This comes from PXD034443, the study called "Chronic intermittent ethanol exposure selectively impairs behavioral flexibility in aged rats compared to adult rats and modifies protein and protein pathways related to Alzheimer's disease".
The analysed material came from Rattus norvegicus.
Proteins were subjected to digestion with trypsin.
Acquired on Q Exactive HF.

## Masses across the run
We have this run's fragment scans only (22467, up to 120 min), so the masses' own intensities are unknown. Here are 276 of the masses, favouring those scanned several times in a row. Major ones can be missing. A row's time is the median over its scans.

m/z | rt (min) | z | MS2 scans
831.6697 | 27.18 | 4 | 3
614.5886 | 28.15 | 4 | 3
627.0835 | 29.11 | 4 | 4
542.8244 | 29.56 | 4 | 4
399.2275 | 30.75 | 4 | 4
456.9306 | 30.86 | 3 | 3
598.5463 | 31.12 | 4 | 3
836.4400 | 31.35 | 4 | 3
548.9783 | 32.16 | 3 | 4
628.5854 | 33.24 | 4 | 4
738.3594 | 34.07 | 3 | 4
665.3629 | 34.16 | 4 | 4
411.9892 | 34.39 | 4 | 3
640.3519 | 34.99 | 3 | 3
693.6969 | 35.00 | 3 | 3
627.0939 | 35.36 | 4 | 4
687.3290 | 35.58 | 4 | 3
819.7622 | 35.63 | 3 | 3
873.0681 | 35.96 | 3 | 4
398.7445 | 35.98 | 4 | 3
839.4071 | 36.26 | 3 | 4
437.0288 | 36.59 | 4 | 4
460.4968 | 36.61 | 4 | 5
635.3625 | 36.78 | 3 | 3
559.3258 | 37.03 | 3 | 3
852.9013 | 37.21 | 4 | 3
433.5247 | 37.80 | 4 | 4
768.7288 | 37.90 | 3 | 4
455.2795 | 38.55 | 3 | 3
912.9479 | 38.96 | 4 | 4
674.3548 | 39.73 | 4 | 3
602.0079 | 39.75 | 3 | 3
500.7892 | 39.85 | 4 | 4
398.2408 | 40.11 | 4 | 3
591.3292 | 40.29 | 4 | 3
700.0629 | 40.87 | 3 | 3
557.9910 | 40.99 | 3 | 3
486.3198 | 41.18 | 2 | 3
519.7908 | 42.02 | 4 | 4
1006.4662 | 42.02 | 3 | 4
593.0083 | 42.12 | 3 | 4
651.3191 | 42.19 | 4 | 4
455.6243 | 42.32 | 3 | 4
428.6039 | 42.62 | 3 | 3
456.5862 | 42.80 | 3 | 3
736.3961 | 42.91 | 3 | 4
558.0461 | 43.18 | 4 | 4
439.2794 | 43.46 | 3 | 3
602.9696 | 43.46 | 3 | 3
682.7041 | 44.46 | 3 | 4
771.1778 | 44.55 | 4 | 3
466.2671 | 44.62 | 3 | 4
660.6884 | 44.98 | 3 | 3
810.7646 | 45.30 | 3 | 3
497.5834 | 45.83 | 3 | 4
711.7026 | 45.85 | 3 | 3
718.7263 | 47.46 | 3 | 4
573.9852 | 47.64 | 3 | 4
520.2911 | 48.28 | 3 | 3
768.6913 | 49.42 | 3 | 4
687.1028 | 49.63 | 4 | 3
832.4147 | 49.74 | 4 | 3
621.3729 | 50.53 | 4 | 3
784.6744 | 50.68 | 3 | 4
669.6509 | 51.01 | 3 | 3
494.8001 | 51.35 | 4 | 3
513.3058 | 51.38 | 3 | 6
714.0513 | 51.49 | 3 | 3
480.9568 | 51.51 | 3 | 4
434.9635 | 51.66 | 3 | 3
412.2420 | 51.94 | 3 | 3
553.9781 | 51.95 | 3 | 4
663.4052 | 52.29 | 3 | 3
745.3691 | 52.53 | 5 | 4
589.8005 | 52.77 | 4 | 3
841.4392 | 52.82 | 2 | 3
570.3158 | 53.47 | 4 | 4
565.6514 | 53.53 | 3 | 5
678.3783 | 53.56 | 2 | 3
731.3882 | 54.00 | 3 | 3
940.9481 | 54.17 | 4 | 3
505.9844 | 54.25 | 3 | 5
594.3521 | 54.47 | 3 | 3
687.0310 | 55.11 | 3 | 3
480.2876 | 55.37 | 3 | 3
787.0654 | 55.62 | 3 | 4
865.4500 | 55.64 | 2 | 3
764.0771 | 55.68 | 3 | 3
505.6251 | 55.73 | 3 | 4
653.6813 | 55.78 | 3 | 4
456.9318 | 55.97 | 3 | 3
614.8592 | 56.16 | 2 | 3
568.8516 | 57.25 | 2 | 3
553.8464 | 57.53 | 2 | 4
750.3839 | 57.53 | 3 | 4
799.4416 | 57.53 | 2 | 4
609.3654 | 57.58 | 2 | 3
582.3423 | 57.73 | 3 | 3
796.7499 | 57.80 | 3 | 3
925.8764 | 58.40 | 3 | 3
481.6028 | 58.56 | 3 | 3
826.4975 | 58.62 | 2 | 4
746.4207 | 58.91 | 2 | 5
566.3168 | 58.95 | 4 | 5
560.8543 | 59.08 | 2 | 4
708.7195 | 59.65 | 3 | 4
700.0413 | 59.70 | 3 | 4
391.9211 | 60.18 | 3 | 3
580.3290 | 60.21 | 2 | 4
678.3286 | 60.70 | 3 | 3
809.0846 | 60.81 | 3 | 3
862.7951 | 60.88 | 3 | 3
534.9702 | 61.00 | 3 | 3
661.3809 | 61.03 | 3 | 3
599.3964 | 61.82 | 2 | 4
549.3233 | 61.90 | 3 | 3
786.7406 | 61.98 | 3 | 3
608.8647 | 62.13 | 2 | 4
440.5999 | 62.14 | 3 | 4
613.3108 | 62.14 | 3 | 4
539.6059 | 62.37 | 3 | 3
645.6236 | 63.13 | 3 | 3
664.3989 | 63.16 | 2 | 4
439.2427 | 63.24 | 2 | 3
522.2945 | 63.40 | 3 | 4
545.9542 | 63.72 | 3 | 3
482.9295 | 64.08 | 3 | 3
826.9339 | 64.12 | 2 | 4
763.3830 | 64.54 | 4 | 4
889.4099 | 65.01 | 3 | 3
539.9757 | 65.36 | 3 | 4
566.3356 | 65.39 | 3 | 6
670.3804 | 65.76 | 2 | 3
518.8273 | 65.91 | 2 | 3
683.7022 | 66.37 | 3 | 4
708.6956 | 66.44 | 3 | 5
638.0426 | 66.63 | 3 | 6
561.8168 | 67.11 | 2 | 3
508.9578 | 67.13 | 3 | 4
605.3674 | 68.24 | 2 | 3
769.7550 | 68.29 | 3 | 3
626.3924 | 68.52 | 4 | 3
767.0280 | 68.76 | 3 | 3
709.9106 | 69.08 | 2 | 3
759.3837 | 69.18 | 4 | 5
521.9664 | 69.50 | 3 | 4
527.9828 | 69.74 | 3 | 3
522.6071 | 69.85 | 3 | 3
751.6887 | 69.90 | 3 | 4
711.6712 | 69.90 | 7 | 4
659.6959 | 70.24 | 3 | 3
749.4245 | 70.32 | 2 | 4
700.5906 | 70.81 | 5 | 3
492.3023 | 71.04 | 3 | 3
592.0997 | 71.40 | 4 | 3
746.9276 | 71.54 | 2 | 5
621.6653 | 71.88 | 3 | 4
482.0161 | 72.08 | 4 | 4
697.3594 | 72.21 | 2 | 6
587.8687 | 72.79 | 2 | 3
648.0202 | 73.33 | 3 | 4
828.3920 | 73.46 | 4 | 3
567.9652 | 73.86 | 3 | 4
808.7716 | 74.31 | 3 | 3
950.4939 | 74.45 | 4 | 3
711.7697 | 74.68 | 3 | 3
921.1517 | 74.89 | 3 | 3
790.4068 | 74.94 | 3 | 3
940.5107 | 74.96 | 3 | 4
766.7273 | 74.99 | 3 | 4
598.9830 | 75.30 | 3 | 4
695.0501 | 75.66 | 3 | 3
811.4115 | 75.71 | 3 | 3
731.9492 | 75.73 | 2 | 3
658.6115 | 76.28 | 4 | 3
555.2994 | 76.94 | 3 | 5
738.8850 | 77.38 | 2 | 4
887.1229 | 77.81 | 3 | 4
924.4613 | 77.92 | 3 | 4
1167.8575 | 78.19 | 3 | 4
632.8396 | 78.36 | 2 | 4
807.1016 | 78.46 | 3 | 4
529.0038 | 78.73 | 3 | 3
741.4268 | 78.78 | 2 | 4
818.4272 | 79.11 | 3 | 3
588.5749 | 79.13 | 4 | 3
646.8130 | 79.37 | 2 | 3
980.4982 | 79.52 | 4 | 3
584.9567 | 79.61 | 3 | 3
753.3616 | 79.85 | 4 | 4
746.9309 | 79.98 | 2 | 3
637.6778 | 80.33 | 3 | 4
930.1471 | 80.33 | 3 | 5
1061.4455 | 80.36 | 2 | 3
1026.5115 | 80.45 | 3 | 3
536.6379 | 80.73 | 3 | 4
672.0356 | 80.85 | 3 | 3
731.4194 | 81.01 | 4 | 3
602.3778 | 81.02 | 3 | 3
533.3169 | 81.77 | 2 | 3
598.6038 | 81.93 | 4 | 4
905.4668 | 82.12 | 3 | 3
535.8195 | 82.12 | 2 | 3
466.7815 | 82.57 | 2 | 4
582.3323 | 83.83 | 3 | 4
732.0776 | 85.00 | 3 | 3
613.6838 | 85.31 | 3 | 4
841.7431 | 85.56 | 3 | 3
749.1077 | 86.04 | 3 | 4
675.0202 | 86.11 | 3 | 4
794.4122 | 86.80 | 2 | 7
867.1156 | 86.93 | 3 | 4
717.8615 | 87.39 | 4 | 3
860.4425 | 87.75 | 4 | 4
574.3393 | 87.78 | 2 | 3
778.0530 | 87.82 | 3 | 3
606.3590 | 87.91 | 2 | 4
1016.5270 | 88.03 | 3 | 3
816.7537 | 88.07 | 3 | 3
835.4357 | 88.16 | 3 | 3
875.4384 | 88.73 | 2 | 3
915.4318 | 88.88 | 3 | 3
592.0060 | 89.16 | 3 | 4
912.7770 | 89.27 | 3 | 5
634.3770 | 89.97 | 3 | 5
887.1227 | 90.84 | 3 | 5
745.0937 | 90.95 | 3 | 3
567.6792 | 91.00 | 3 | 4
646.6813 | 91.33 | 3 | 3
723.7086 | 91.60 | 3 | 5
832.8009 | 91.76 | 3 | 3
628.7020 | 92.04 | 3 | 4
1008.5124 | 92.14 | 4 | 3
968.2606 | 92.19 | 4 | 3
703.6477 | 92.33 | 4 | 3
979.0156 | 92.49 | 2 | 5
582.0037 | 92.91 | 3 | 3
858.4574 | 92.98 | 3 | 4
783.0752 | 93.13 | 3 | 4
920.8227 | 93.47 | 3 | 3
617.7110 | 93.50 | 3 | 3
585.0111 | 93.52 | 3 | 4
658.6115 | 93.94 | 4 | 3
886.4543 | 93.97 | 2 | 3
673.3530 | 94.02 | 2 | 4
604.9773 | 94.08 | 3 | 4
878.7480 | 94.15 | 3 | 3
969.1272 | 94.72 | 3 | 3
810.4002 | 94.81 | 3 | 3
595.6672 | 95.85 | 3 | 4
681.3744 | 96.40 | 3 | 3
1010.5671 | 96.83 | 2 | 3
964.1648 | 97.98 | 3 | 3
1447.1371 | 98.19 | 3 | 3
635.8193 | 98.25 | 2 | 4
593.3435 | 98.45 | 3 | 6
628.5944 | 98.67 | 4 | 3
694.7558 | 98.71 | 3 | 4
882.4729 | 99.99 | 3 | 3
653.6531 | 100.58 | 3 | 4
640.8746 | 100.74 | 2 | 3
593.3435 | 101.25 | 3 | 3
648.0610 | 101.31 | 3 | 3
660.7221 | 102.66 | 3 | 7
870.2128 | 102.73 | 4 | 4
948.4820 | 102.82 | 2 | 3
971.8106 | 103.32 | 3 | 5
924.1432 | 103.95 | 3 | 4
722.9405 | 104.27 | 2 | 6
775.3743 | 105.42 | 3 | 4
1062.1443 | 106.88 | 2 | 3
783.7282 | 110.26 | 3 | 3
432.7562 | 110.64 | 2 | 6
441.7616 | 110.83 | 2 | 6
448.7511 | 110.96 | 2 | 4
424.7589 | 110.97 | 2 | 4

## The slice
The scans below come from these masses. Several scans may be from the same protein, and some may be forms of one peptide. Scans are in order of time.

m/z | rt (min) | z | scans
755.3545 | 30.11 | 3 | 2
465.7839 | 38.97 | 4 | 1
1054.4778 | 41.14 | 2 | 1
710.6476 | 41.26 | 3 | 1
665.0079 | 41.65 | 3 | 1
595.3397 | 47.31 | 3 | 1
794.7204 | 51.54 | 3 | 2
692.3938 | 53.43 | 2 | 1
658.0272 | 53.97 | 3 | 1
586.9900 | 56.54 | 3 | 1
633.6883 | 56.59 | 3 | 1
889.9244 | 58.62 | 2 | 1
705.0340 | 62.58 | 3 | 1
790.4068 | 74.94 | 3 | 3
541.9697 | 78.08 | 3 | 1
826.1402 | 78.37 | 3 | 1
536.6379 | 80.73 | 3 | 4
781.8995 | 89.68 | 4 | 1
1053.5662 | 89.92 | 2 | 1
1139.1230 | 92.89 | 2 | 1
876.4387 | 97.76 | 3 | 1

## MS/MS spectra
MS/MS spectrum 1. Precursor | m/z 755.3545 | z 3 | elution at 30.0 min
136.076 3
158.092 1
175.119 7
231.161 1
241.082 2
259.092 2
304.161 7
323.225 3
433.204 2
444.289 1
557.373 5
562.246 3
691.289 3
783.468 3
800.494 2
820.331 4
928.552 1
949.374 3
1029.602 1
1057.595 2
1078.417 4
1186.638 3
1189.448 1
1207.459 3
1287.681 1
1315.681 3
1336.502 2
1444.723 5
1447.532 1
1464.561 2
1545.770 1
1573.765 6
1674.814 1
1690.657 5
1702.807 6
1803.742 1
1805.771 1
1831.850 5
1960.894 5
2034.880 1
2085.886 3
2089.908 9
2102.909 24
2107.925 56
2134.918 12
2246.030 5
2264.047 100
Likeliest peptide: [+304.2071]-RLPEQEEEEEEEEER
Est. probability: 99%
Protein: Protein phosphatase 1F (Ppm1f, Q9WVR7)
Peak assignments:
175.119 y1
304.161 y2
433.204 y3
562.246 y4
691.289 y5
820.331 y6
949.374 y7
1078.417 y8
1207.459 y9
1336.502 y10
1464.561 y11
1690.657 y13
1803.742 y14
231.161 b1^2+
800.494 b4
928.552 b5
1057.595 b6
1186.638 b7
1315.681 b8
1444.723 b9
1573.765 b10
1702.807 b11
1831.850 b12
1960.894 b13
158.092 y1-NH3
1189.448 y9-H2O
1447.532 y11-NH3
557.373 b2-NH3
783.468 b4-NH3
1029.602 a6
1287.681 a8
1545.770 a10
1674.814 a11
2264.047 prec

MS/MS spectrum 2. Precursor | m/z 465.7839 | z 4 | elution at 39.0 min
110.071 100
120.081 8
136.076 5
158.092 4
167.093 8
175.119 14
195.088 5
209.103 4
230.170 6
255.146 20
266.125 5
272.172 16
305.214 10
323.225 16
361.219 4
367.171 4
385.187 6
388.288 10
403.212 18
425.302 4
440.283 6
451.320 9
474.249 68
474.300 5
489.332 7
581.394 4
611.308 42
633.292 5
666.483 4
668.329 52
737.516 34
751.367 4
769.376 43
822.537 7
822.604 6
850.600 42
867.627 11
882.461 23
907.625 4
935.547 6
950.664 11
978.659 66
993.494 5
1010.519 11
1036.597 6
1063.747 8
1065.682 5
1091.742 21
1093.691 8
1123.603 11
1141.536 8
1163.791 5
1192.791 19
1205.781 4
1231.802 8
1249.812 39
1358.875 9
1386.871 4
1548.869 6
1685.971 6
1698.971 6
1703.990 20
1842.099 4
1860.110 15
Likeliest peptide: [+304.2071]-K[+304.2071]LQLTGHAMPR
Est. probability: 99%
Protein: Stromal interaction molecule 1 (Stim1, P84903)
Peak assignments:
175.119 y1
272.172 y2
403.212 y3
474.249 y4
611.308 y5
668.329 y6
769.376 y7
882.461 y8
1010.519 y9
1123.603 y10
737.516 b1
850.600 b2
978.659 b3
1091.742 b4
1192.791 b5
1249.812 b6
1386.871 b7
158.092 y1-NH3
255.146 y2-NH3
751.367 y7-H2O
993.494 y9-NH3
1231.802 b6-H2O
822.604 a2
950.664 a3
1063.747 a4
1358.875 a7
1860.110 prec
167.093 int. GH-CO
195.088 int. GH
209.103 int. HA
266.125 int. GHA
367.171 int. TGHA
110.071 Imm-H
305.214 tag ion

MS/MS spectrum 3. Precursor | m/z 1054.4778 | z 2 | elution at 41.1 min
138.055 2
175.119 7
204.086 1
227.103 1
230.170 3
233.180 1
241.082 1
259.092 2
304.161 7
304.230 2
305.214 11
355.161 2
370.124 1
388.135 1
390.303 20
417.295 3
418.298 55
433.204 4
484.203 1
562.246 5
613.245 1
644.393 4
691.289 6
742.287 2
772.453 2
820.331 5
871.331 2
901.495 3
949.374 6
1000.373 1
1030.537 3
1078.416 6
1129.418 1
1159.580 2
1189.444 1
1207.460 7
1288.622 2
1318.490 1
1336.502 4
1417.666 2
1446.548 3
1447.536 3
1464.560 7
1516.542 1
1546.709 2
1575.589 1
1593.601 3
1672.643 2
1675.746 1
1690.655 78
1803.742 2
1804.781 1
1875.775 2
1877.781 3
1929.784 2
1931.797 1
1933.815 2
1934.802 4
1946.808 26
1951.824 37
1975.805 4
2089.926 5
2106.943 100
Relative to scan 1, this peptide measures about 156.10 Da lighter. Shared peaks include that scan's y5, y6, y7, y8, y9, y10, y11 and y13. Moved by the same mass: that scan's b4 to 644.393 (b3 here), b5 to 772.453 (b4 here), b6 to 901.495 (b5 here), b7 to 1030.537 (b6 here), b8 to 1159.580 (b7 here).
Likeliest peptide: [+304.2071]-LPEQEEEEEEEEER
Est. probability: 99%
Protein: Protein phosphatase 1F (Ppm1f, Q9WVR7)
Peak assignments:
175.119 y1
304.161 y2
433.204 y3
562.246 y4
691.289 y5
820.331 y6
949.374 y7
1078.416 y8
1207.460 y9
1336.502 y10
1464.560 y11
1593.601 y12
1690.655 y13
418.298 b1
644.393 b3
772.453 b4
901.495 b5
1030.537 b6
1159.580 b7
1288.622 b8
1417.666 b9
1546.709 b10
1675.746 b11
1804.781 b12
1189.444 y9-H2O
1318.490 y10-H2O
1446.548 y11-H2O
1447.536 y11-NH3
1575.589 y12-H2O
1672.643 y13-H2O
390.303 a1
227.103 int. PE
241.082 int. EE-H2O
259.092 int. EE
355.161 int. PEQ
370.124 int. EEE-H2O
388.135 int. EEE
484.203 int. PEQE
613.245 int. PEQEE
742.287 int. PEQEEE
305.214 tag ion

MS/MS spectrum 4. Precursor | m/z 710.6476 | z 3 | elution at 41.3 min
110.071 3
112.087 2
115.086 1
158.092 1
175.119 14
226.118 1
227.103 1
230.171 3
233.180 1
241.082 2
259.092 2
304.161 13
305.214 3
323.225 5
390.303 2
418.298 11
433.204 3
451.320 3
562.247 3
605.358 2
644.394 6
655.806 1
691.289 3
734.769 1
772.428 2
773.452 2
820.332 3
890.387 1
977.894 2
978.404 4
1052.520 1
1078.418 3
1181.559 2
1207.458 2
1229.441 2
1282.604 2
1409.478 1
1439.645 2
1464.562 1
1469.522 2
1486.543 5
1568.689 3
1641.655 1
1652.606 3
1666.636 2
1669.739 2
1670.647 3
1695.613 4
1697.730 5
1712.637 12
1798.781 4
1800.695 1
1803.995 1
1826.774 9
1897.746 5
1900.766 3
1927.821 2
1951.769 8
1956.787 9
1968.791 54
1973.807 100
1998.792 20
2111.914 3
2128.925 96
Compared with scan 3, the neutral mass is about 21.98 Da heavier. The peaks in common include that scan's b3, y1, y2, y3, y4, y5, y6 and y8. Moved by the same mass: that scan's b6 to 1052.520, b7 to 1181.559, b9 to 1439.645, b10 to 1568.689, b11 to 1697.730.
Likeliest peptide: [+304.2071]-LPEQEEEEEEEEER and a sodium ion in place of a proton (+21.982 Da), position not fixed by the fragments
Est. probability: 90%
Protein: Protein phosphatase 1F (Ppm1f, Q9WVR7)
Peak assignments:
175.119 y1
304.161 y2
433.204 y3
562.247 y4
691.289 y5
820.332 y6
1078.418 y8
1229.441 y9
1486.543 y11
1712.637 y13
418.298 b1
644.394 b3
1052.520 b6
1181.559 b7
1439.645 b9
1568.689 b10
1697.730 b11
1826.774 b12
158.092 y1-NH3
1469.522 y11-NH3
734.769 y11-H2O^2+
1695.613 y13-NH3
390.303 a1
1669.739 a11
1798.781 a12
112.087 Imm-R-NH3
305.214 tag ion

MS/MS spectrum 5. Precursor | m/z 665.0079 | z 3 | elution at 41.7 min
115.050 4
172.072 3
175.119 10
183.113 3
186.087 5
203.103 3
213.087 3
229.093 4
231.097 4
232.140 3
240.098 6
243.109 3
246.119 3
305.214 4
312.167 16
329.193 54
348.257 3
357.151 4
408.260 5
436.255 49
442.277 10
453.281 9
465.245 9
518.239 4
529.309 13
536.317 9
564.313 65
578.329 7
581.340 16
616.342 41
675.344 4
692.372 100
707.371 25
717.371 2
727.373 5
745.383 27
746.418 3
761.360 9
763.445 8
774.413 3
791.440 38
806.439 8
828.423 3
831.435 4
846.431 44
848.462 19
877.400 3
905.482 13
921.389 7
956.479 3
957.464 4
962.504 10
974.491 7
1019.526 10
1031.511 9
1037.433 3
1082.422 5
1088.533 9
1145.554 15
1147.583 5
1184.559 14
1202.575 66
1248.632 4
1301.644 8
Likeliest peptide: [+304.2071]-MQQVGGGGQTESSLPGR
Est. probability: 99%
Protein: C-Jun-amino-terminal kinase-interacting protein 3 (Mapk8ip3, E9PSK7)
Peak assignments:
175.119 y1
232.140 y2
329.193 y3
442.277 y4
529.309 y5
616.342 y6
745.383 y7
846.431 y8
974.491 y9
1031.511 y10
1088.533 y11
1145.554 y12
1202.575 y13
1301.644 y14
436.255 b1
564.313 b2
692.372 b3
791.440 b4
848.462 b5
905.482 b6
962.504 b7
1019.526 b8
1147.583 b9
1248.632 b10
312.167 y3-NH3
727.373 y7-H2O
828.423 y8-H2O
956.479 y9-H2O
957.464 y9-NH3
1184.559 y13-H2O
675.344 b3-NH3
774.413 b4-NH3
831.435 b5-NH3
408.260 a1
536.317 a2
763.445 a4
115.050 int. GG
172.072 int. GGG
186.087 int. GQ
203.103 int. TE-CO
213.087 int. TE-H2O
229.093 int. GGGG
231.097 int. TE
243.109 int. GGQ
305.214 tag ion

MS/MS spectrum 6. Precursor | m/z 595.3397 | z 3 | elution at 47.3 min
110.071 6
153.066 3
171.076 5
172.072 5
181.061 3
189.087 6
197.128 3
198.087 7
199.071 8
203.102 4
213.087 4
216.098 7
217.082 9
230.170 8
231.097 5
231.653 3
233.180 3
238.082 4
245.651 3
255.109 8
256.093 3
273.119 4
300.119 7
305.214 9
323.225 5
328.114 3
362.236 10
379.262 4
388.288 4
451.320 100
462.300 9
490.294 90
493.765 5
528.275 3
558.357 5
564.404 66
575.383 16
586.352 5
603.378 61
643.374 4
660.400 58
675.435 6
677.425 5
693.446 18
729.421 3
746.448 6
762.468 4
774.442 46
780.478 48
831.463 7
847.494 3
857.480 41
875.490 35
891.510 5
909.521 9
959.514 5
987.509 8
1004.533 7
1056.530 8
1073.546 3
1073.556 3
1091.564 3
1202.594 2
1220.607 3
Likeliest peptide: [+304.2071]-GQIGNTESELK[+304.2071]
Est. probability: 99%
Protein: Ganglioside-induced differentiation-associated protein 1 (Gdap1, D4A5X7)
Peak assignments:
451.320 y1
564.404 y2
693.446 y3
780.478 y4
909.521 y5
362.236 b1
490.294 b2
603.378 b3
660.400 b4
774.442 b5
875.490 b6
1004.533 b7
1091.564 b8
1220.607 b9
675.435 y3-H2O
762.468 y4-H2O
891.510 y5-H2O
586.352 b3-NH3
643.374 b4-NH3
857.480 b6-H2O
987.509 b7-NH3
1073.556 b8-H2O
1202.594 b9-H2O
462.300 a2
575.383 a3
746.448 a5
847.494 a6
172.072 int. GN
189.087 int. ES-CO
198.087 int. NT-H2O
199.071 int. ES-H2O
203.102 int. TE-CO
213.087 int. TE-H2O
216.098 int. NT
217.082 int. ES
231.097 int. TE
255.109 int. GNT-H2O
273.119 int. GNT
305.214 tag ion

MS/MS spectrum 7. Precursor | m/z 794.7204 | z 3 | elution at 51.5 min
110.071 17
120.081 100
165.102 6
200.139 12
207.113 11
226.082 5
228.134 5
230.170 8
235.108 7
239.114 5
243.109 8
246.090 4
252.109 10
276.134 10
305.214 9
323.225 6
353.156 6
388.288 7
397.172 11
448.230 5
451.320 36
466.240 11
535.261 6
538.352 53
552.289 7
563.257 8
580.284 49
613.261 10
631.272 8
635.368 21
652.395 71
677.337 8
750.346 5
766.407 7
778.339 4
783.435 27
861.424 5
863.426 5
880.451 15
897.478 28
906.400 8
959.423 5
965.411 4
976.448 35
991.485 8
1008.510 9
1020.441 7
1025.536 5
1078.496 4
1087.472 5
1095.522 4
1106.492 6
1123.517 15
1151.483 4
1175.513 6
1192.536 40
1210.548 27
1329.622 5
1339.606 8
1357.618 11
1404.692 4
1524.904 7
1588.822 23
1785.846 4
Likeliest peptide: NLTHNPPSDFSFQNMNSK[+304.2071]
Est. probability: 99%
Protein: non-specific serine/threonine protein kinase (Stk38l, A0ABK0LVI7)
Peak assignments:
451.320 y1
538.352 y2
652.395 y3
783.435 y4
897.478 y5
1025.536 y6
228.134 b2
466.240 b4
580.284 b5
677.337 b6
861.424 b8
976.448 b9
1123.517 b10
1210.548 b11
1357.618 b12
635.368 y3-NH3
766.407 y4-NH3
880.451 y5-NH3
1008.510 y6-NH3
1785.846 y13-NH3
448.230 b4-H2O
563.257 b5-NH3
959.423 b9-NH3
1106.492 b10-NH3
1192.536 b11-H2O
1339.606 b12-H2O
200.139 a2
552.289 a5
1095.522 a10
1329.622 a12
207.113 int. FS-CO
235.108 int. FS
239.114 int. TH
243.109 int. QN
246.090 int. NM
252.109 int. HN
276.134 int. FQ
353.156 int. THN
397.172 int. PPSD
631.272 int. PPSDFS
110.071 Imm-H
120.081 Imm-F
305.214 tag ion

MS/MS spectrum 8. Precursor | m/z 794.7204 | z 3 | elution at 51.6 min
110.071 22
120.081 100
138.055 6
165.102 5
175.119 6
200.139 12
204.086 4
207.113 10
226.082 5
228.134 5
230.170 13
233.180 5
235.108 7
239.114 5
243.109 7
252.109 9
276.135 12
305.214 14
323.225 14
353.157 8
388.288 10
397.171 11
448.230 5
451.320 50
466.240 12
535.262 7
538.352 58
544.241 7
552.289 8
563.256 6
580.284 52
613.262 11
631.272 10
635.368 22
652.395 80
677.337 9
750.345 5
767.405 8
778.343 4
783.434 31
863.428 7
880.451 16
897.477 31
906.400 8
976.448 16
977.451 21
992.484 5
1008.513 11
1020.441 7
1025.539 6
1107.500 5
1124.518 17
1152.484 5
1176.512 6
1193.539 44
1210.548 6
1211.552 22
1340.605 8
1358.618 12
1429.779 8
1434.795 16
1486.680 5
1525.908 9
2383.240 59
The same precursor as scan 7 and at about the same time. The peaks in common include that scan's b9, b11, y1, y2, y3, y4, y5 and y6.
Likeliest peptide: NLTHNPPSDFSFQNMNSK[+304.2071]
Est. probability: 99%
Protein: non-specific serine/threonine protein kinase (Stk38l, A0ABK0LVI7)
Peak assignments:
451.320 y1
538.352 y2
652.395 y3
783.434 y4
897.477 y5
1025.539 y6
228.134 b2
466.240 b4
580.284 b5
677.337 b6
976.448 b9
1210.548 b11
635.368 y3-NH3
880.451 y5-NH3
1008.513 y6-NH3
448.230 b4-H2O
563.256 b5-NH3
200.139 a2
552.289 a5
207.113 int. FS-CO
235.108 int. FS
239.114 int. TH
243.109 int. QN
252.109 int. HN
276.135 int. FQ
353.157 int. THN
397.171 int. PPSD
544.241 int. PPSDF
631.272 int. PPSDFS
110.071 Imm-H
120.081 Imm-F
305.214 tag ion

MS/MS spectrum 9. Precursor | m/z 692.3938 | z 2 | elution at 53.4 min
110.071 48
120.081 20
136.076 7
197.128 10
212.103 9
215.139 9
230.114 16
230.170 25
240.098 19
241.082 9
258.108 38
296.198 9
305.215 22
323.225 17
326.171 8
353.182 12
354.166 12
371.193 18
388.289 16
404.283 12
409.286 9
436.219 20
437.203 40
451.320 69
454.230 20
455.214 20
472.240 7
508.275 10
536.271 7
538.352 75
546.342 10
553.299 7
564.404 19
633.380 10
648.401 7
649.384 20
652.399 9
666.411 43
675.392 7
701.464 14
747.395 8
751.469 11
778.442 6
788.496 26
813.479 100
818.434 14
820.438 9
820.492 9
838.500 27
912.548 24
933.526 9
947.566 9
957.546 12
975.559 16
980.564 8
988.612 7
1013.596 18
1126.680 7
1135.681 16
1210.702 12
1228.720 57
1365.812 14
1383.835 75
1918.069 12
Likeliest peptide: QELTVFQSK[+304.2071]
Est. probability: 99%
Protein: Talin 2 (Tln2, D3ZA84)
Peak assignments:
451.320 y1
538.352 y2
666.411 y3
813.479 y4
912.548 y5
1013.596 y6
1126.680 y7
258.108 b2
371.193 b3
472.240 b4
648.401 y3-H2O
649.384 y3-NH3
240.098 b2-H2O
241.082 b2-NH3
353.182 b3-H2O
354.166 b3-NH3
454.230 b4-H2O
455.214 b4-NH3
553.299 b5-H2O
230.114 a2
197.128 int. LT-H2O
215.139 int. LT
120.081 Imm-F
305.215 tag ion

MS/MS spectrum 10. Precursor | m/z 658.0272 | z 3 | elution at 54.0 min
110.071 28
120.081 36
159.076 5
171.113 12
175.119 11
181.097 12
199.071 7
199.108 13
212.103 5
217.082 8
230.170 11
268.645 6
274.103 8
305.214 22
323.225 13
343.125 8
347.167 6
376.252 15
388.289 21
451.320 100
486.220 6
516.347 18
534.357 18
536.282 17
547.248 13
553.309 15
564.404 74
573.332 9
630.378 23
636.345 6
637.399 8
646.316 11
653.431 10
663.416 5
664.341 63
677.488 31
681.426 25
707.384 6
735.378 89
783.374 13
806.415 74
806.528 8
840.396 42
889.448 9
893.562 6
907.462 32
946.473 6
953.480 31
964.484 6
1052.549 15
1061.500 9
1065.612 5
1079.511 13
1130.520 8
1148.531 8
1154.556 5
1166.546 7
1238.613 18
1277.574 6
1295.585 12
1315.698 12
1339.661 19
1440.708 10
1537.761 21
Likeliest peptide: [+304.2071]-AC[+57.0215]QAATGDSELLK[+304.2071]
Est. probability: 99%
Protein: Talin 2 (Tln2, D3ZA84)
Peak assignments:
451.320 y1
564.404 y2
677.488 y3
806.528 y4
893.562 y5
1065.612 y7
376.252 b1
536.282 b2
664.341 b3
735.378 b4
806.415 b5
907.462 b6
964.484 b7
1079.511 b8
1166.546 b9
1295.585 b10
889.448 b6-H2O
946.473 b7-H2O
1061.500 b8-H2O
1148.531 b9-H2O
1277.574 b10-H2O
636.345 a3
707.384 a4
159.076 int. TG
199.071 int. SE-H2O
217.082 int. SE
274.103 int. TGD
305.214 tag ion

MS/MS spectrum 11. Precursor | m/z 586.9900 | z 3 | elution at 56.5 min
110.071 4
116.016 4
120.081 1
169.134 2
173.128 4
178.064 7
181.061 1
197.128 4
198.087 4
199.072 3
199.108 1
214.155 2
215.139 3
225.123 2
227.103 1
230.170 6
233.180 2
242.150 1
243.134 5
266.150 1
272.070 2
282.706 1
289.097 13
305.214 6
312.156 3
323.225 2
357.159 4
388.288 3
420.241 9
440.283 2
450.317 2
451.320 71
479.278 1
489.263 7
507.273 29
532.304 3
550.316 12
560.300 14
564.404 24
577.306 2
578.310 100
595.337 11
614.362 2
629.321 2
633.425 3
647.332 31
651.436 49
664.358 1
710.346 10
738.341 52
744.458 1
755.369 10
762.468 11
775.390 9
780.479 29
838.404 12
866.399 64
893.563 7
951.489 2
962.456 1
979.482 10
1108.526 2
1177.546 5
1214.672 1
Likeliest peptide: [+304.2071]-DSAC[+57.0215]QLESLK[+304.2071]
Est. probability: 99%
Protein: Ribonuclease inhibitor (Rnh1, P29315)
Peak assignments:
451.320 y1
564.404 y2
282.706 y2^2+
651.436 y3
780.479 y4
893.563 y5
420.241 b1
507.273 b2
578.310 b3
738.341 b4
866.399 b5
979.482 b6
1108.526 b7
633.425 y3-H2O
762.468 y4-H2O
489.263 b2-H2O
560.300 b3-H2O
962.456 b6-NH3
1177.546 b8-H2O
479.278 a2
550.316 a3
710.346 a4
838.404 a5
951.489 a6
214.155 int. QL-CO
215.139 int. LE-CO
225.123 int. LE-H2O
242.150 int. QL
243.134 int. LE
289.097 int. C[+57.0215]Q
305.214 tag ion

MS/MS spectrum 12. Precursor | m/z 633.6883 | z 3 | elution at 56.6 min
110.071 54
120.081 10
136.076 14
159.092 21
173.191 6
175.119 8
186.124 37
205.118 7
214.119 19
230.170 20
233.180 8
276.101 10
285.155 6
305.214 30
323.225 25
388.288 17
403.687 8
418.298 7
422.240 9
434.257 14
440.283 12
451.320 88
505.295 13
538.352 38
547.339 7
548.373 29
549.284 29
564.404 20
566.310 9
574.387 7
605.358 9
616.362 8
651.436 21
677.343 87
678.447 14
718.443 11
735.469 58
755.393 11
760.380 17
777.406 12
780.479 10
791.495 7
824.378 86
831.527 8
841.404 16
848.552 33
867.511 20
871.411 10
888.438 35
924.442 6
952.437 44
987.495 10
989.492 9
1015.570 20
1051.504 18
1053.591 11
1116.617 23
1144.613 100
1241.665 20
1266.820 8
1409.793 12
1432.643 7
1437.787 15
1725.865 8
Likeliest peptide: [+304.2071]-EDQM[+15.9949]QVIGNLK[+304.2071]
Est. probability: 99%
Protein: Talin 2 (Tln2, D3ZA84)
Peak assignments:
451.320 y1
564.404 y2
678.447 y3
735.469 y4
848.552 y5
434.257 b1
549.284 b2
677.343 b3
824.378 b4
952.437 b5
1051.504 b6
718.443 y4-NH3
831.527 y5-NH3
760.380 b4-CH4SO
888.438 b5-CH4SO
924.442 a5
276.101 int. QM[+15.9949]
285.155 int. IGN
305.214 tag ion

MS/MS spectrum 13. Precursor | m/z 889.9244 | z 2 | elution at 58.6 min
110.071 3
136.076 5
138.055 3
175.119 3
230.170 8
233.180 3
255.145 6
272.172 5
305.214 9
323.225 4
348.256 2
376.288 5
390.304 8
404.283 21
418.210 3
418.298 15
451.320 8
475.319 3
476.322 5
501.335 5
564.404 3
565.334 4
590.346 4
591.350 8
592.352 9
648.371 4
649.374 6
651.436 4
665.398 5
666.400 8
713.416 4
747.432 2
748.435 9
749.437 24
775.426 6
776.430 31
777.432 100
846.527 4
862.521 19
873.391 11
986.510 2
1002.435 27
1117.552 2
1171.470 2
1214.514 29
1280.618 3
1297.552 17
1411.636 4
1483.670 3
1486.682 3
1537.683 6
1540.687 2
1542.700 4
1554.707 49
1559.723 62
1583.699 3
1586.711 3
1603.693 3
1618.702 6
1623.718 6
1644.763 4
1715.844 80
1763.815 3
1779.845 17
Likeliest peptide: [+304.2071]-LM[+15.9949]PDEGSMYYPR
Est. probability: 99%
Protein: Ganglioside-induced differentiation-associated protein 1 (Gdap1, D4A5X7)
Peak assignments:
175.119 y1
272.172 y2
873.391 y7
1002.435 y8
1214.514 y10
418.298 b1
565.334 b2
255.145 y2-NH3
418.210 y3-NH3
1297.552 y11-CH4SO
501.335 b2-CH4SO
713.416 b4-CH4SO
986.510 b7-CH4SO
1117.552 b8-CH4SO
1280.618 b9-CH4SO
1586.711 b11-H2O
390.304 a1
136.076 Imm-Y
305.214 tag ion

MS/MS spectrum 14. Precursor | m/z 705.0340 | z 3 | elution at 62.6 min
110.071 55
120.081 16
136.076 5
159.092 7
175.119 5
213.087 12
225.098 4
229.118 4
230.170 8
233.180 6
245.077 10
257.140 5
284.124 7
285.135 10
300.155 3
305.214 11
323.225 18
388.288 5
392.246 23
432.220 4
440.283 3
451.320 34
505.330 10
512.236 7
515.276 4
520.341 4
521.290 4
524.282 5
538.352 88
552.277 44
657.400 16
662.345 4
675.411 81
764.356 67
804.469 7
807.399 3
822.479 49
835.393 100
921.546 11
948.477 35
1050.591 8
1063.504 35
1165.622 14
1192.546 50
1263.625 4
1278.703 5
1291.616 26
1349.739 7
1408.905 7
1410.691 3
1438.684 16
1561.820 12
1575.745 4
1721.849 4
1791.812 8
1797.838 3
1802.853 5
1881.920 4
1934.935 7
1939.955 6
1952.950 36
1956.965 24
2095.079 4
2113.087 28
Likeliest peptide: [+304.2071]-SC[+57.0215]PDAIDEVFHSK[+304.2071]
Est. probability: 99%
Protein: CD9 antigen (Cd9, P40241)
Peak assignments:
451.320 y1
538.352 y2
675.411 y3
822.479 y4
921.546 y5
1050.591 y6
1165.622 y7
1278.703 y8
1349.739 y9
1561.820 y11
1721.849 y12
392.246 b1
552.277 b2
764.356 b4
835.393 b5
948.477 b6
1063.504 b7
1192.546 b8
1291.616 b9
1438.684 b10
1575.745 b11
520.341 y2-H2O
657.400 y3-H2O
804.469 y4-H2O
524.282 a2
807.399 a5
1263.625 a9
1410.691 a10
2113.087 prec
213.087 int. PD
225.098 int. HS
229.118 int. ID
245.077 int. DE
257.140 int. FH-CO
284.124 int. PDA
285.135 int. FH
300.155 int. DAI
512.236 int. PDAID
110.071 Imm-H
120.081 Imm-F
305.214 tag ion

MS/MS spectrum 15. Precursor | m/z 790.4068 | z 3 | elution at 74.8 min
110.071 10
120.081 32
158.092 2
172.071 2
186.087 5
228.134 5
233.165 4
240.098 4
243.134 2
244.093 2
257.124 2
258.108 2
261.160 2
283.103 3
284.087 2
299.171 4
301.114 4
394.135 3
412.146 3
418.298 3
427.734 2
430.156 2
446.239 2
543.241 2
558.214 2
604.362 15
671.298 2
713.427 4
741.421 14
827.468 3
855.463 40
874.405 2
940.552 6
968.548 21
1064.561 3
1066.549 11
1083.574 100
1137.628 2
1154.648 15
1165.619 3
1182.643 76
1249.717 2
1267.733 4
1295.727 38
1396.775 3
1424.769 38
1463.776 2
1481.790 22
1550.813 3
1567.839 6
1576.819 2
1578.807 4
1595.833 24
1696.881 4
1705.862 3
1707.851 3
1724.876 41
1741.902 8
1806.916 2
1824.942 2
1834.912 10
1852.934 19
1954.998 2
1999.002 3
Likeliest peptide: no peptide assigned

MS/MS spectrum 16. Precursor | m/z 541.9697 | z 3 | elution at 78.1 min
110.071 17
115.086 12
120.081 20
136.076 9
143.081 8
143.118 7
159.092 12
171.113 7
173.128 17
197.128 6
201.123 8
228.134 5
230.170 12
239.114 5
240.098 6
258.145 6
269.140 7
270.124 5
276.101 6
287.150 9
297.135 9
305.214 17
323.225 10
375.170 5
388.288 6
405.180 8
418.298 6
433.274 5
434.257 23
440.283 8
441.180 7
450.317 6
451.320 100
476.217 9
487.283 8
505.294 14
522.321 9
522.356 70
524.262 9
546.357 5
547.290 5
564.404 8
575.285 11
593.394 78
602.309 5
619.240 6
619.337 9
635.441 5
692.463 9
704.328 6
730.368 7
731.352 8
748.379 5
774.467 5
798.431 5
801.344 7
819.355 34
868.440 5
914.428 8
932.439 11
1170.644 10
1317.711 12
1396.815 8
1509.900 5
Likeliest peptide: SLGM[+15.9949]AVEDLVAAK[+304.2071]
Est. probability: 99%
Protein: Ketimine reductase mu-crystallin (Crym, Q9QYU4)
Peak assignments:
451.320 y1
522.356 y2
593.394 y3
692.463 y4
201.123 b2
258.145 b3
405.180 b4
476.217 b5
575.285 b6
704.328 b7
819.355 b8
932.439 b9
801.344 b8-H2O
868.440 b9-CH4SO
914.428 b9-H2O
173.128 a2
547.290 a6
115.086 int. AA-CO
143.081 int. AA
143.118 int. LG-CO
171.113 int. LG
276.101 int. GM[+15.9949]A
375.170 int. GM[+15.9949]AV
305.214 tag ion

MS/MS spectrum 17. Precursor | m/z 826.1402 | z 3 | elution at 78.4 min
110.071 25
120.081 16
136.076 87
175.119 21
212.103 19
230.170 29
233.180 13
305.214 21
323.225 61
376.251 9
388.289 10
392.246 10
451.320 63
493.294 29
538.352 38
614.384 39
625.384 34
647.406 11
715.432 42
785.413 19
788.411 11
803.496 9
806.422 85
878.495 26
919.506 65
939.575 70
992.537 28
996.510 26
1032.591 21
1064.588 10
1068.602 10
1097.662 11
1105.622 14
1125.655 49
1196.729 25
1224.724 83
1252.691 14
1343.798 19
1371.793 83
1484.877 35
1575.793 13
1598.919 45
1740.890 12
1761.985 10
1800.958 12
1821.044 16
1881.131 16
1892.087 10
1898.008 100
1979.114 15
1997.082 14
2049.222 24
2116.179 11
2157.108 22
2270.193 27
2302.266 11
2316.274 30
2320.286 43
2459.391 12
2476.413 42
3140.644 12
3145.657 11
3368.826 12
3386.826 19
Likeliest peptide: [+304.2071]-SK[+304.2071]DWVFLNYTYK[+304.2071]
Est. probability: 80%
Alternative assignments: [+304.2071]-SK[+304.2071]DWVFINYTYK[+304.2071], probability 15%
Protein: non-specific serine/threonine protein kinase (Stk38l, A0ABK0LVI7)
Peak assignments under the best match:
451.320 y1
614.384 y2
715.432 y3
878.495 y4
992.537 y5
1105.622 y6
1252.691 y7
392.246 b1
939.575 b3
1125.655 b4
1224.724 b5
1371.793 b6
1484.877 b7
1598.919 b8
1761.985 b9
1097.662 a4
1196.729 a5
1343.798 a6
2476.413 prec
120.081 Imm-F
136.076 Imm-Y
305.214 tag ion

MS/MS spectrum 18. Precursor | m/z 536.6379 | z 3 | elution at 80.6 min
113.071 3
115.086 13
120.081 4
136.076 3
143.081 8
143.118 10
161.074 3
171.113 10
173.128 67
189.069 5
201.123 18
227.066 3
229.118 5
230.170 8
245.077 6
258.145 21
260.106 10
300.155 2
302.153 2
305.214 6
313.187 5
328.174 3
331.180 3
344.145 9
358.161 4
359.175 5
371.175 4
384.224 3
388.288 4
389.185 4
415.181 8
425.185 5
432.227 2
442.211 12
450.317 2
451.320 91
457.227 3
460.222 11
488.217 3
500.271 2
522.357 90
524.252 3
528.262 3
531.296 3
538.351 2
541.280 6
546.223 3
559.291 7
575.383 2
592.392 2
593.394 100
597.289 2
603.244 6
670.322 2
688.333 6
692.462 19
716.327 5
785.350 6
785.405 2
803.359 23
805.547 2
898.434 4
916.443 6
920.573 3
Compared with scan 16, the neutral mass is about 16.00 Da lighter. Recurring here: that scan's b2, b3, y1, y2, y3 and y4. Shifted by that mass: that scan's b4 to 389.185, b5 to 460.222, b6 to 559.291, b7 to 688.333, b8 to 803.359.
Likeliest peptide: SLGMAVEDLVAAK[+304.2071]
Est. probability: 99%
Protein: Ketimine reductase mu-crystallin (Crym, Q9QYU4)
Peak assignments:
451.320 y1
522.357 y2
593.394 y3
692.462 y4
805.547 y5
920.573 y6
201.123 b2
258.145 b3
389.185 b4
460.222 b5
559.291 b6
688.333 b7
803.359 b8
916.443 b9
575.383 y3-H2O
371.175 b4-H2O
442.211 b5-H2O
541.280 b6-H2O
670.322 b7-H2O
785.350 b8-H2O
898.434 b9-H2O
173.128 a2
432.227 a5
531.296 a6
115.086 int. AA-CO
143.081 int. AA
143.118 int. LG-CO
161.074 int. GM-CO
171.113 int. LG
189.069 int. GM
227.066 int. ED-H2O
229.118 int. VE
245.077 int. ED
260.106 int. GMA
300.155 int. AVE
302.153 int. LGM
344.145 int. VED
358.161 int. EDL
359.175 int. GMAV
415.181 int. AVED
457.227 int. VEDL
305.214 tag ion

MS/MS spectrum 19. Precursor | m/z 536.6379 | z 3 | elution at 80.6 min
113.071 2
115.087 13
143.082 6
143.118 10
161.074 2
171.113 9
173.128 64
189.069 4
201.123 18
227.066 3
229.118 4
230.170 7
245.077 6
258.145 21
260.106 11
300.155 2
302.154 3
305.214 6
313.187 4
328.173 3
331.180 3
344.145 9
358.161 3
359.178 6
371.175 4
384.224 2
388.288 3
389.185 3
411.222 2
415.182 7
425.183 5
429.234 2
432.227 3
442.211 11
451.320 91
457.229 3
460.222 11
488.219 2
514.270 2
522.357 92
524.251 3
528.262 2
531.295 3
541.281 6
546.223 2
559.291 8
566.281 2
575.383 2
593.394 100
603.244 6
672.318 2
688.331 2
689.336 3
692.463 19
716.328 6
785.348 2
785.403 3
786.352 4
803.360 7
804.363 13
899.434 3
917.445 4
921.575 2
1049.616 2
The same precursor as scan 18 and at about the same time. Recurring here: scan 18's b5, b6, b7, b8, y1, y2, y3 and y4.
Likeliest peptide: SLGMAVEDLVAAK[+304.2071]
Est. probability: 99%
Protein: Ketimine reductase mu-crystallin (Crym, Q9QYU4)
Peak assignments:
451.320 y1
522.357 y2
593.394 y3
692.463 y4
1049.616 y7
201.123 b2
258.145 b3
389.185 b4
460.222 b5
559.291 b6
688.331 b7
803.360 b8
575.383 y3-H2O
371.175 b4-H2O
442.211 b5-H2O
541.281 b6-H2O
785.348 b8-H2O
173.128 a2
432.227 a5
531.295 a6
115.087 int. AA-CO
143.082 int. AA
143.118 int. LG-CO
161.074 int. GM-CO
171.113 int. LG
189.069 int. GM
227.066 int. ED-H2O
229.118 int. VE
245.077 int. ED
260.106 int. GMA
300.155 int. AVE
302.154 int. LGM
344.145 int. VED
358.161 int. EDL
415.182 int. AVED
457.229 int. VEDL
305.214 tag ion

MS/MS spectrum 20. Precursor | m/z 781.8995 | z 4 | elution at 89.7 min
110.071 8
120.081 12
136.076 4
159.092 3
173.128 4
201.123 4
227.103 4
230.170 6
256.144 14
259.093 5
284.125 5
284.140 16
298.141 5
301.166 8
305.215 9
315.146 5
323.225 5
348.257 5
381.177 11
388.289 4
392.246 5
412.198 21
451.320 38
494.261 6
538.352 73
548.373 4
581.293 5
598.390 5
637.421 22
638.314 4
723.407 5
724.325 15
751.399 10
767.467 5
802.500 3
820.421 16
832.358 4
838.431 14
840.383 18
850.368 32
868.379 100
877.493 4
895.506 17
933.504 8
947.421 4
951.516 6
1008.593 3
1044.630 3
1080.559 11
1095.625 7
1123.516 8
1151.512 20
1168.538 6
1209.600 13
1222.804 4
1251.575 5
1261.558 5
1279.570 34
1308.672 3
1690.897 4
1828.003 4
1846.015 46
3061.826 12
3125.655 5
Likeliest peptide: [+304.2071]-SC[+57.0215]GDGSPWQPPADLSGLSIEEVSK[+304.2071]
Est. probability: 99%
Protein: GRB2 associated regulator of MAPK1 subtype 1 (Garem1, A0A8I6AHF4)
Peak assignments:
451.320 y1
538.352 y2
637.421 y3
895.506 y5
1008.593 y6
1095.625 y7
1846.015 y15
392.246 b1
724.325 b4
868.379 b6
1151.512 b8
1279.570 b9
877.493 y5-H2O
1828.003 y15-H2O
850.368 b6-H2O
947.421 b7-H2O
1261.558 b9-H2O
840.383 a6
1123.516 a8
1251.575 a9
173.128 int. LS-CO
201.123 int. LS
256.144 int. PW-CO
259.093 int. EE
284.125 int. PAD
284.140 int. PW
315.146 int. WQ
381.177 int. PPAD
412.198 int. PWQ
494.261 int. PPADL
581.293 int. PPADLS
159.092 Imm-W
305.215 tag ion

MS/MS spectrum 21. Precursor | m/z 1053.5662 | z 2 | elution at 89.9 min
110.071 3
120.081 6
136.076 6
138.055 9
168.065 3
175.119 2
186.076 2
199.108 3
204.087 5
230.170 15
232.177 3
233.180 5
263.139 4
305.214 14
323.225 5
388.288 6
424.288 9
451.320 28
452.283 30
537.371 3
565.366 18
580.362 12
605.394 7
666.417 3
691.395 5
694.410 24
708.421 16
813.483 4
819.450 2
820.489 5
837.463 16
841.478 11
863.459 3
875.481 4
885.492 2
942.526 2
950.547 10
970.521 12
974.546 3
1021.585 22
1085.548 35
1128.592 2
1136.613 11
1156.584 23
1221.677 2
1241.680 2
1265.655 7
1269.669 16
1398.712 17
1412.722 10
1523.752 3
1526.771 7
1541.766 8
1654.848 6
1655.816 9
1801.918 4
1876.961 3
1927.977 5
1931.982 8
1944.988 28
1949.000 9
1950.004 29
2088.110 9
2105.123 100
Likeliest peptide: [+304.2071]-FIEFEDALEQEK[+304.2071]
Est. probability: 99%
Protein: C-Jun-amino-terminal kinase-interacting protein 3 (Mapk8ip3, E9PSK7)
Peak assignments:
451.320 y1
580.362 y2
708.421 y3
837.463 y4
950.547 y5
1021.585 y6
1136.613 y7
1265.655 y8
1412.722 y9
1541.766 y10
1654.848 y11
452.283 b1
565.366 b2
694.410 b3
841.478 b4
970.521 b5
1085.548 b6
1156.584 b7
1269.669 b8
1398.712 b9
1526.771 b10
1655.816 b11
691.395 y3-NH3
819.450 y4-H2O
1523.752 y10-H2O
424.288 a1
537.371 a2
666.417 a3
813.483 a4
942.526 a5
1128.592 a7
1241.680 a8
120.081 Imm-F
305.214 tag ion

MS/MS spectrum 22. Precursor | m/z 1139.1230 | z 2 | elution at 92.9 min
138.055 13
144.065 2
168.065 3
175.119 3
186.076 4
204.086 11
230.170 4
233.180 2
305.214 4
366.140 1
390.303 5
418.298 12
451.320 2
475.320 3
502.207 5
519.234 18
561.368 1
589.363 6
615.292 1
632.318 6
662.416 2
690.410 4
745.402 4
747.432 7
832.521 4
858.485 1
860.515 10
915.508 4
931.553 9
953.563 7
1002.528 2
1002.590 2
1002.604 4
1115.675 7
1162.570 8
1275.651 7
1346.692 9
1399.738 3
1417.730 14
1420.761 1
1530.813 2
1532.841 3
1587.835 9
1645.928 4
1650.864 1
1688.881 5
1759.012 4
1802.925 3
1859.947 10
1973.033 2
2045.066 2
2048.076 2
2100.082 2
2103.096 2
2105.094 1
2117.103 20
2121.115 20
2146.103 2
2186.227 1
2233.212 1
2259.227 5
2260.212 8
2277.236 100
Likeliest peptide: [+304.2071]-LGNTGIAALC[+57.0215]SGLLLPSC[+57.0215]R
Est. probability: 99%
Protein: Ribonuclease inhibitor (Rnh1, P29315)
Peak assignments:
175.119 y1
519.234 y4
632.318 y5
745.402 y6
858.485 y7
915.508 y8
1162.570 y10
1275.651 y11
1346.692 y12
1417.730 y13
1530.813 y14
1587.835 y15
1688.881 y16
1802.925 y17
1859.947 y18
418.298 b1
475.320 b2
589.363 b3
690.410 b4
747.432 b5
860.515 b6
931.553 b7
1002.590 b8
1115.675 b9
1532.841 b13
1645.928 b14
1759.012 b15
502.207 y4-NH3
615.292 y5-NH3
390.303 a1
561.368 a3
662.416 a4
832.521 a6
2277.236 prec
305.214 tag ion

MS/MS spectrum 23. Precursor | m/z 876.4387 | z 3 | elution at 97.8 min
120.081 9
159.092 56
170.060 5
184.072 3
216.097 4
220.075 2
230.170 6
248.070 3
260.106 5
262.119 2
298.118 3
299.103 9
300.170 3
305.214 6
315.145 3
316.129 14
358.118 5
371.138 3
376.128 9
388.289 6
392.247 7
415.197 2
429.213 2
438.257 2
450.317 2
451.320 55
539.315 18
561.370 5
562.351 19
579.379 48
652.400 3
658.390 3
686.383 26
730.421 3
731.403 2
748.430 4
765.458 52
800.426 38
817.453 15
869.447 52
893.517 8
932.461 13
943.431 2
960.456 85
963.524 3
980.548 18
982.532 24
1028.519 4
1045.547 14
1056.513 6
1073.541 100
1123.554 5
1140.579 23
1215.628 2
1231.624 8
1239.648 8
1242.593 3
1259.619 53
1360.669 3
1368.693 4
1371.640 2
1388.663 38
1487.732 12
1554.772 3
Likeliest peptide: [+304.2071]-SFFNC[+57.0215]LWEVC[+57.0215]SQWQK[+304.2071]
Est. probability: 99%
Protein: Protein phosphatase 1F (Ppm1f, Q9WVR7)
Peak assignments:
451.320 y1
579.379 y2
765.458 y3
893.517 y4
980.548 y5
1140.579 y6
1239.648 y7
1368.693 y8
1554.772 y9
392.247 b1
539.315 b2
686.383 b3
800.426 b4
960.456 b5
1073.541 b6
1259.619 b7
1388.663 b8
1487.732 b9
561.370 y2-H2O
562.351 y2-NH3
748.430 y3-NH3
963.524 y5-NH3
1123.554 y6-NH3
943.431 b5-NH3
1056.513 b6-NH3
1242.593 b7-NH3
1371.640 b8-NH3
658.390 a3
932.461 a5
1045.547 a6
1231.624 a7
1360.669 a8
216.097 int. SQ
220.075 int. C[+57.0215]S-CO
248.070 int. C[+57.0215]S
260.106 int. VC[+57.0215]
262.119 int. FN
298.118 int. WE-H2O
300.170 int. LW
315.145 int. QW
316.129 int. WE
358.118 int. C[+57.0215]SQ-H2O
376.128 int. C[+57.0215]SQ
415.197 int. WEV
429.213 int. LWE
120.081 Imm-F
159.092 Imm-W
305.214 tag ion

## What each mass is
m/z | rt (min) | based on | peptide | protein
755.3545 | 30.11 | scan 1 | [+304.2071]-RLPEQEEEEEEEEER | Ppm1f
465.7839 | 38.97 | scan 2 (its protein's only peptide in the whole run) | [+304.2071]-K[+304.2071]LQLTGHAMPR | Stim1 (rests on one peptide)
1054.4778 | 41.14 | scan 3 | [+304.2071]-LPEQEEEEEEEEER | Ppm1f
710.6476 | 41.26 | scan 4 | [+304.2071]-LPEQEEEEEEEEER + a sodium ion in place of a proton (+21.982 Da) (site open) | Ppm1f
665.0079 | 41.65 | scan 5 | [+304.2071]-MQQVGGGGQTESSLPGR | Mapk8ip3
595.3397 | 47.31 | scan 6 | [+304.2071]-GQIGNTESELK[+304.2071] | Gdap1
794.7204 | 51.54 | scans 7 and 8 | NLTHNPPSDFSFQNMNSK[+304.2071] | Stk38l
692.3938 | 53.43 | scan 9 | QELTVFQSK[+304.2071] | Tln2
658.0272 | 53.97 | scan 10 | [+304.2071]-AC[+57.0215]QAATGDSELLK[+304.2071] | Tln2
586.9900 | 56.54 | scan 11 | [+304.2071]-DSAC[+57.0215]QLESLK[+304.2071] | Rnh1
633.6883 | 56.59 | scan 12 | [+304.2071]-EDQM[+15.9949]QVIGNLK[+304.2071] | Tln2
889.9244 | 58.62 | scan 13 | [+304.2071]-LM[+15.9949]PDEGSMYYPR | Gdap1
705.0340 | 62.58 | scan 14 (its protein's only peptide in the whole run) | [+304.2071]-SC[+57.0215]PDAIDEVFHSK[+304.2071] | Cd9 (rests on one peptide)
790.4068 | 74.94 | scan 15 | unknown | -
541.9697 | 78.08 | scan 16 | SLGM[+15.9949]AVEDLVAAK[+304.2071] | Crym
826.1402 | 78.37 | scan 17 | [+304.2071]-SK[+304.2071]DWVFLNYTYK[+304.2071] (I or L uncertain) | Stk38l
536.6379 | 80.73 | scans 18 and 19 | SLGMAVEDLVAAK[+304.2071] | Crym
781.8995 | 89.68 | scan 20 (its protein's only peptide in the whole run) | [+304.2071]-SC[+57.0215]GDGSPWQPPADLSGLSIEEVSK[+304.2071] | Garem1 (rests on one peptide)
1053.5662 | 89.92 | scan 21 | [+304.2071]-FIEFEDALEQEK[+304.2071] | Mapk8ip3
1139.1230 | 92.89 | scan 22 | [+304.2071]-LGNTGIAALC[+57.0215]SGLLLPSC[+57.0215]R | Rnh1
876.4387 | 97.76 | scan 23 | [+304.2071]-SFFNC[+57.0215]LWEVC[+57.0215]SQWQK[+304.2071] | Ppm1f

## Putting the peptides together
- Scans 1, 3, 4 and 23: 3 peptides of Protein phosphatase 1F (Ppm1f, Q9WVR7). These scans cover residues 96-110 and 124-138 of its 450 residues.
- Scans 5 and 21: 2 peptides of C-Jun-amino-terminal kinase-interacting protein 3 (Mapk8ip3, E9PSK7). These scans cover residues 108-119 and 184-200 of its 1322 residues.
- Scans 6 and 13: 2 peptides of Ganglioside-induced differentiation-associated protein 1 (Gdap1, D4A5X7). These scans cover residues 173-184 and 226-236 of its 422 residues.
- Scans 7, 8 and 17: 2 peptides of non-specific serine/threonine protein kinase (Stk38l, A0ABK0LVI7). These scans cover residues 258-275 and 442-453 of its 473 residues.
- Scans 9, 10 and 12: 3 peptides of Talin 2 (Tln2, D3ZA84). These scans cover residues 758-770, 1300-1310 and 2158-2166 of its 2559 residues.
- Scans 11 and 22: 2 peptides of Ribonuclease inhibitor (Rnh1, P29315). These scans cover residues 191-200 and 234-252 of its 456 residues.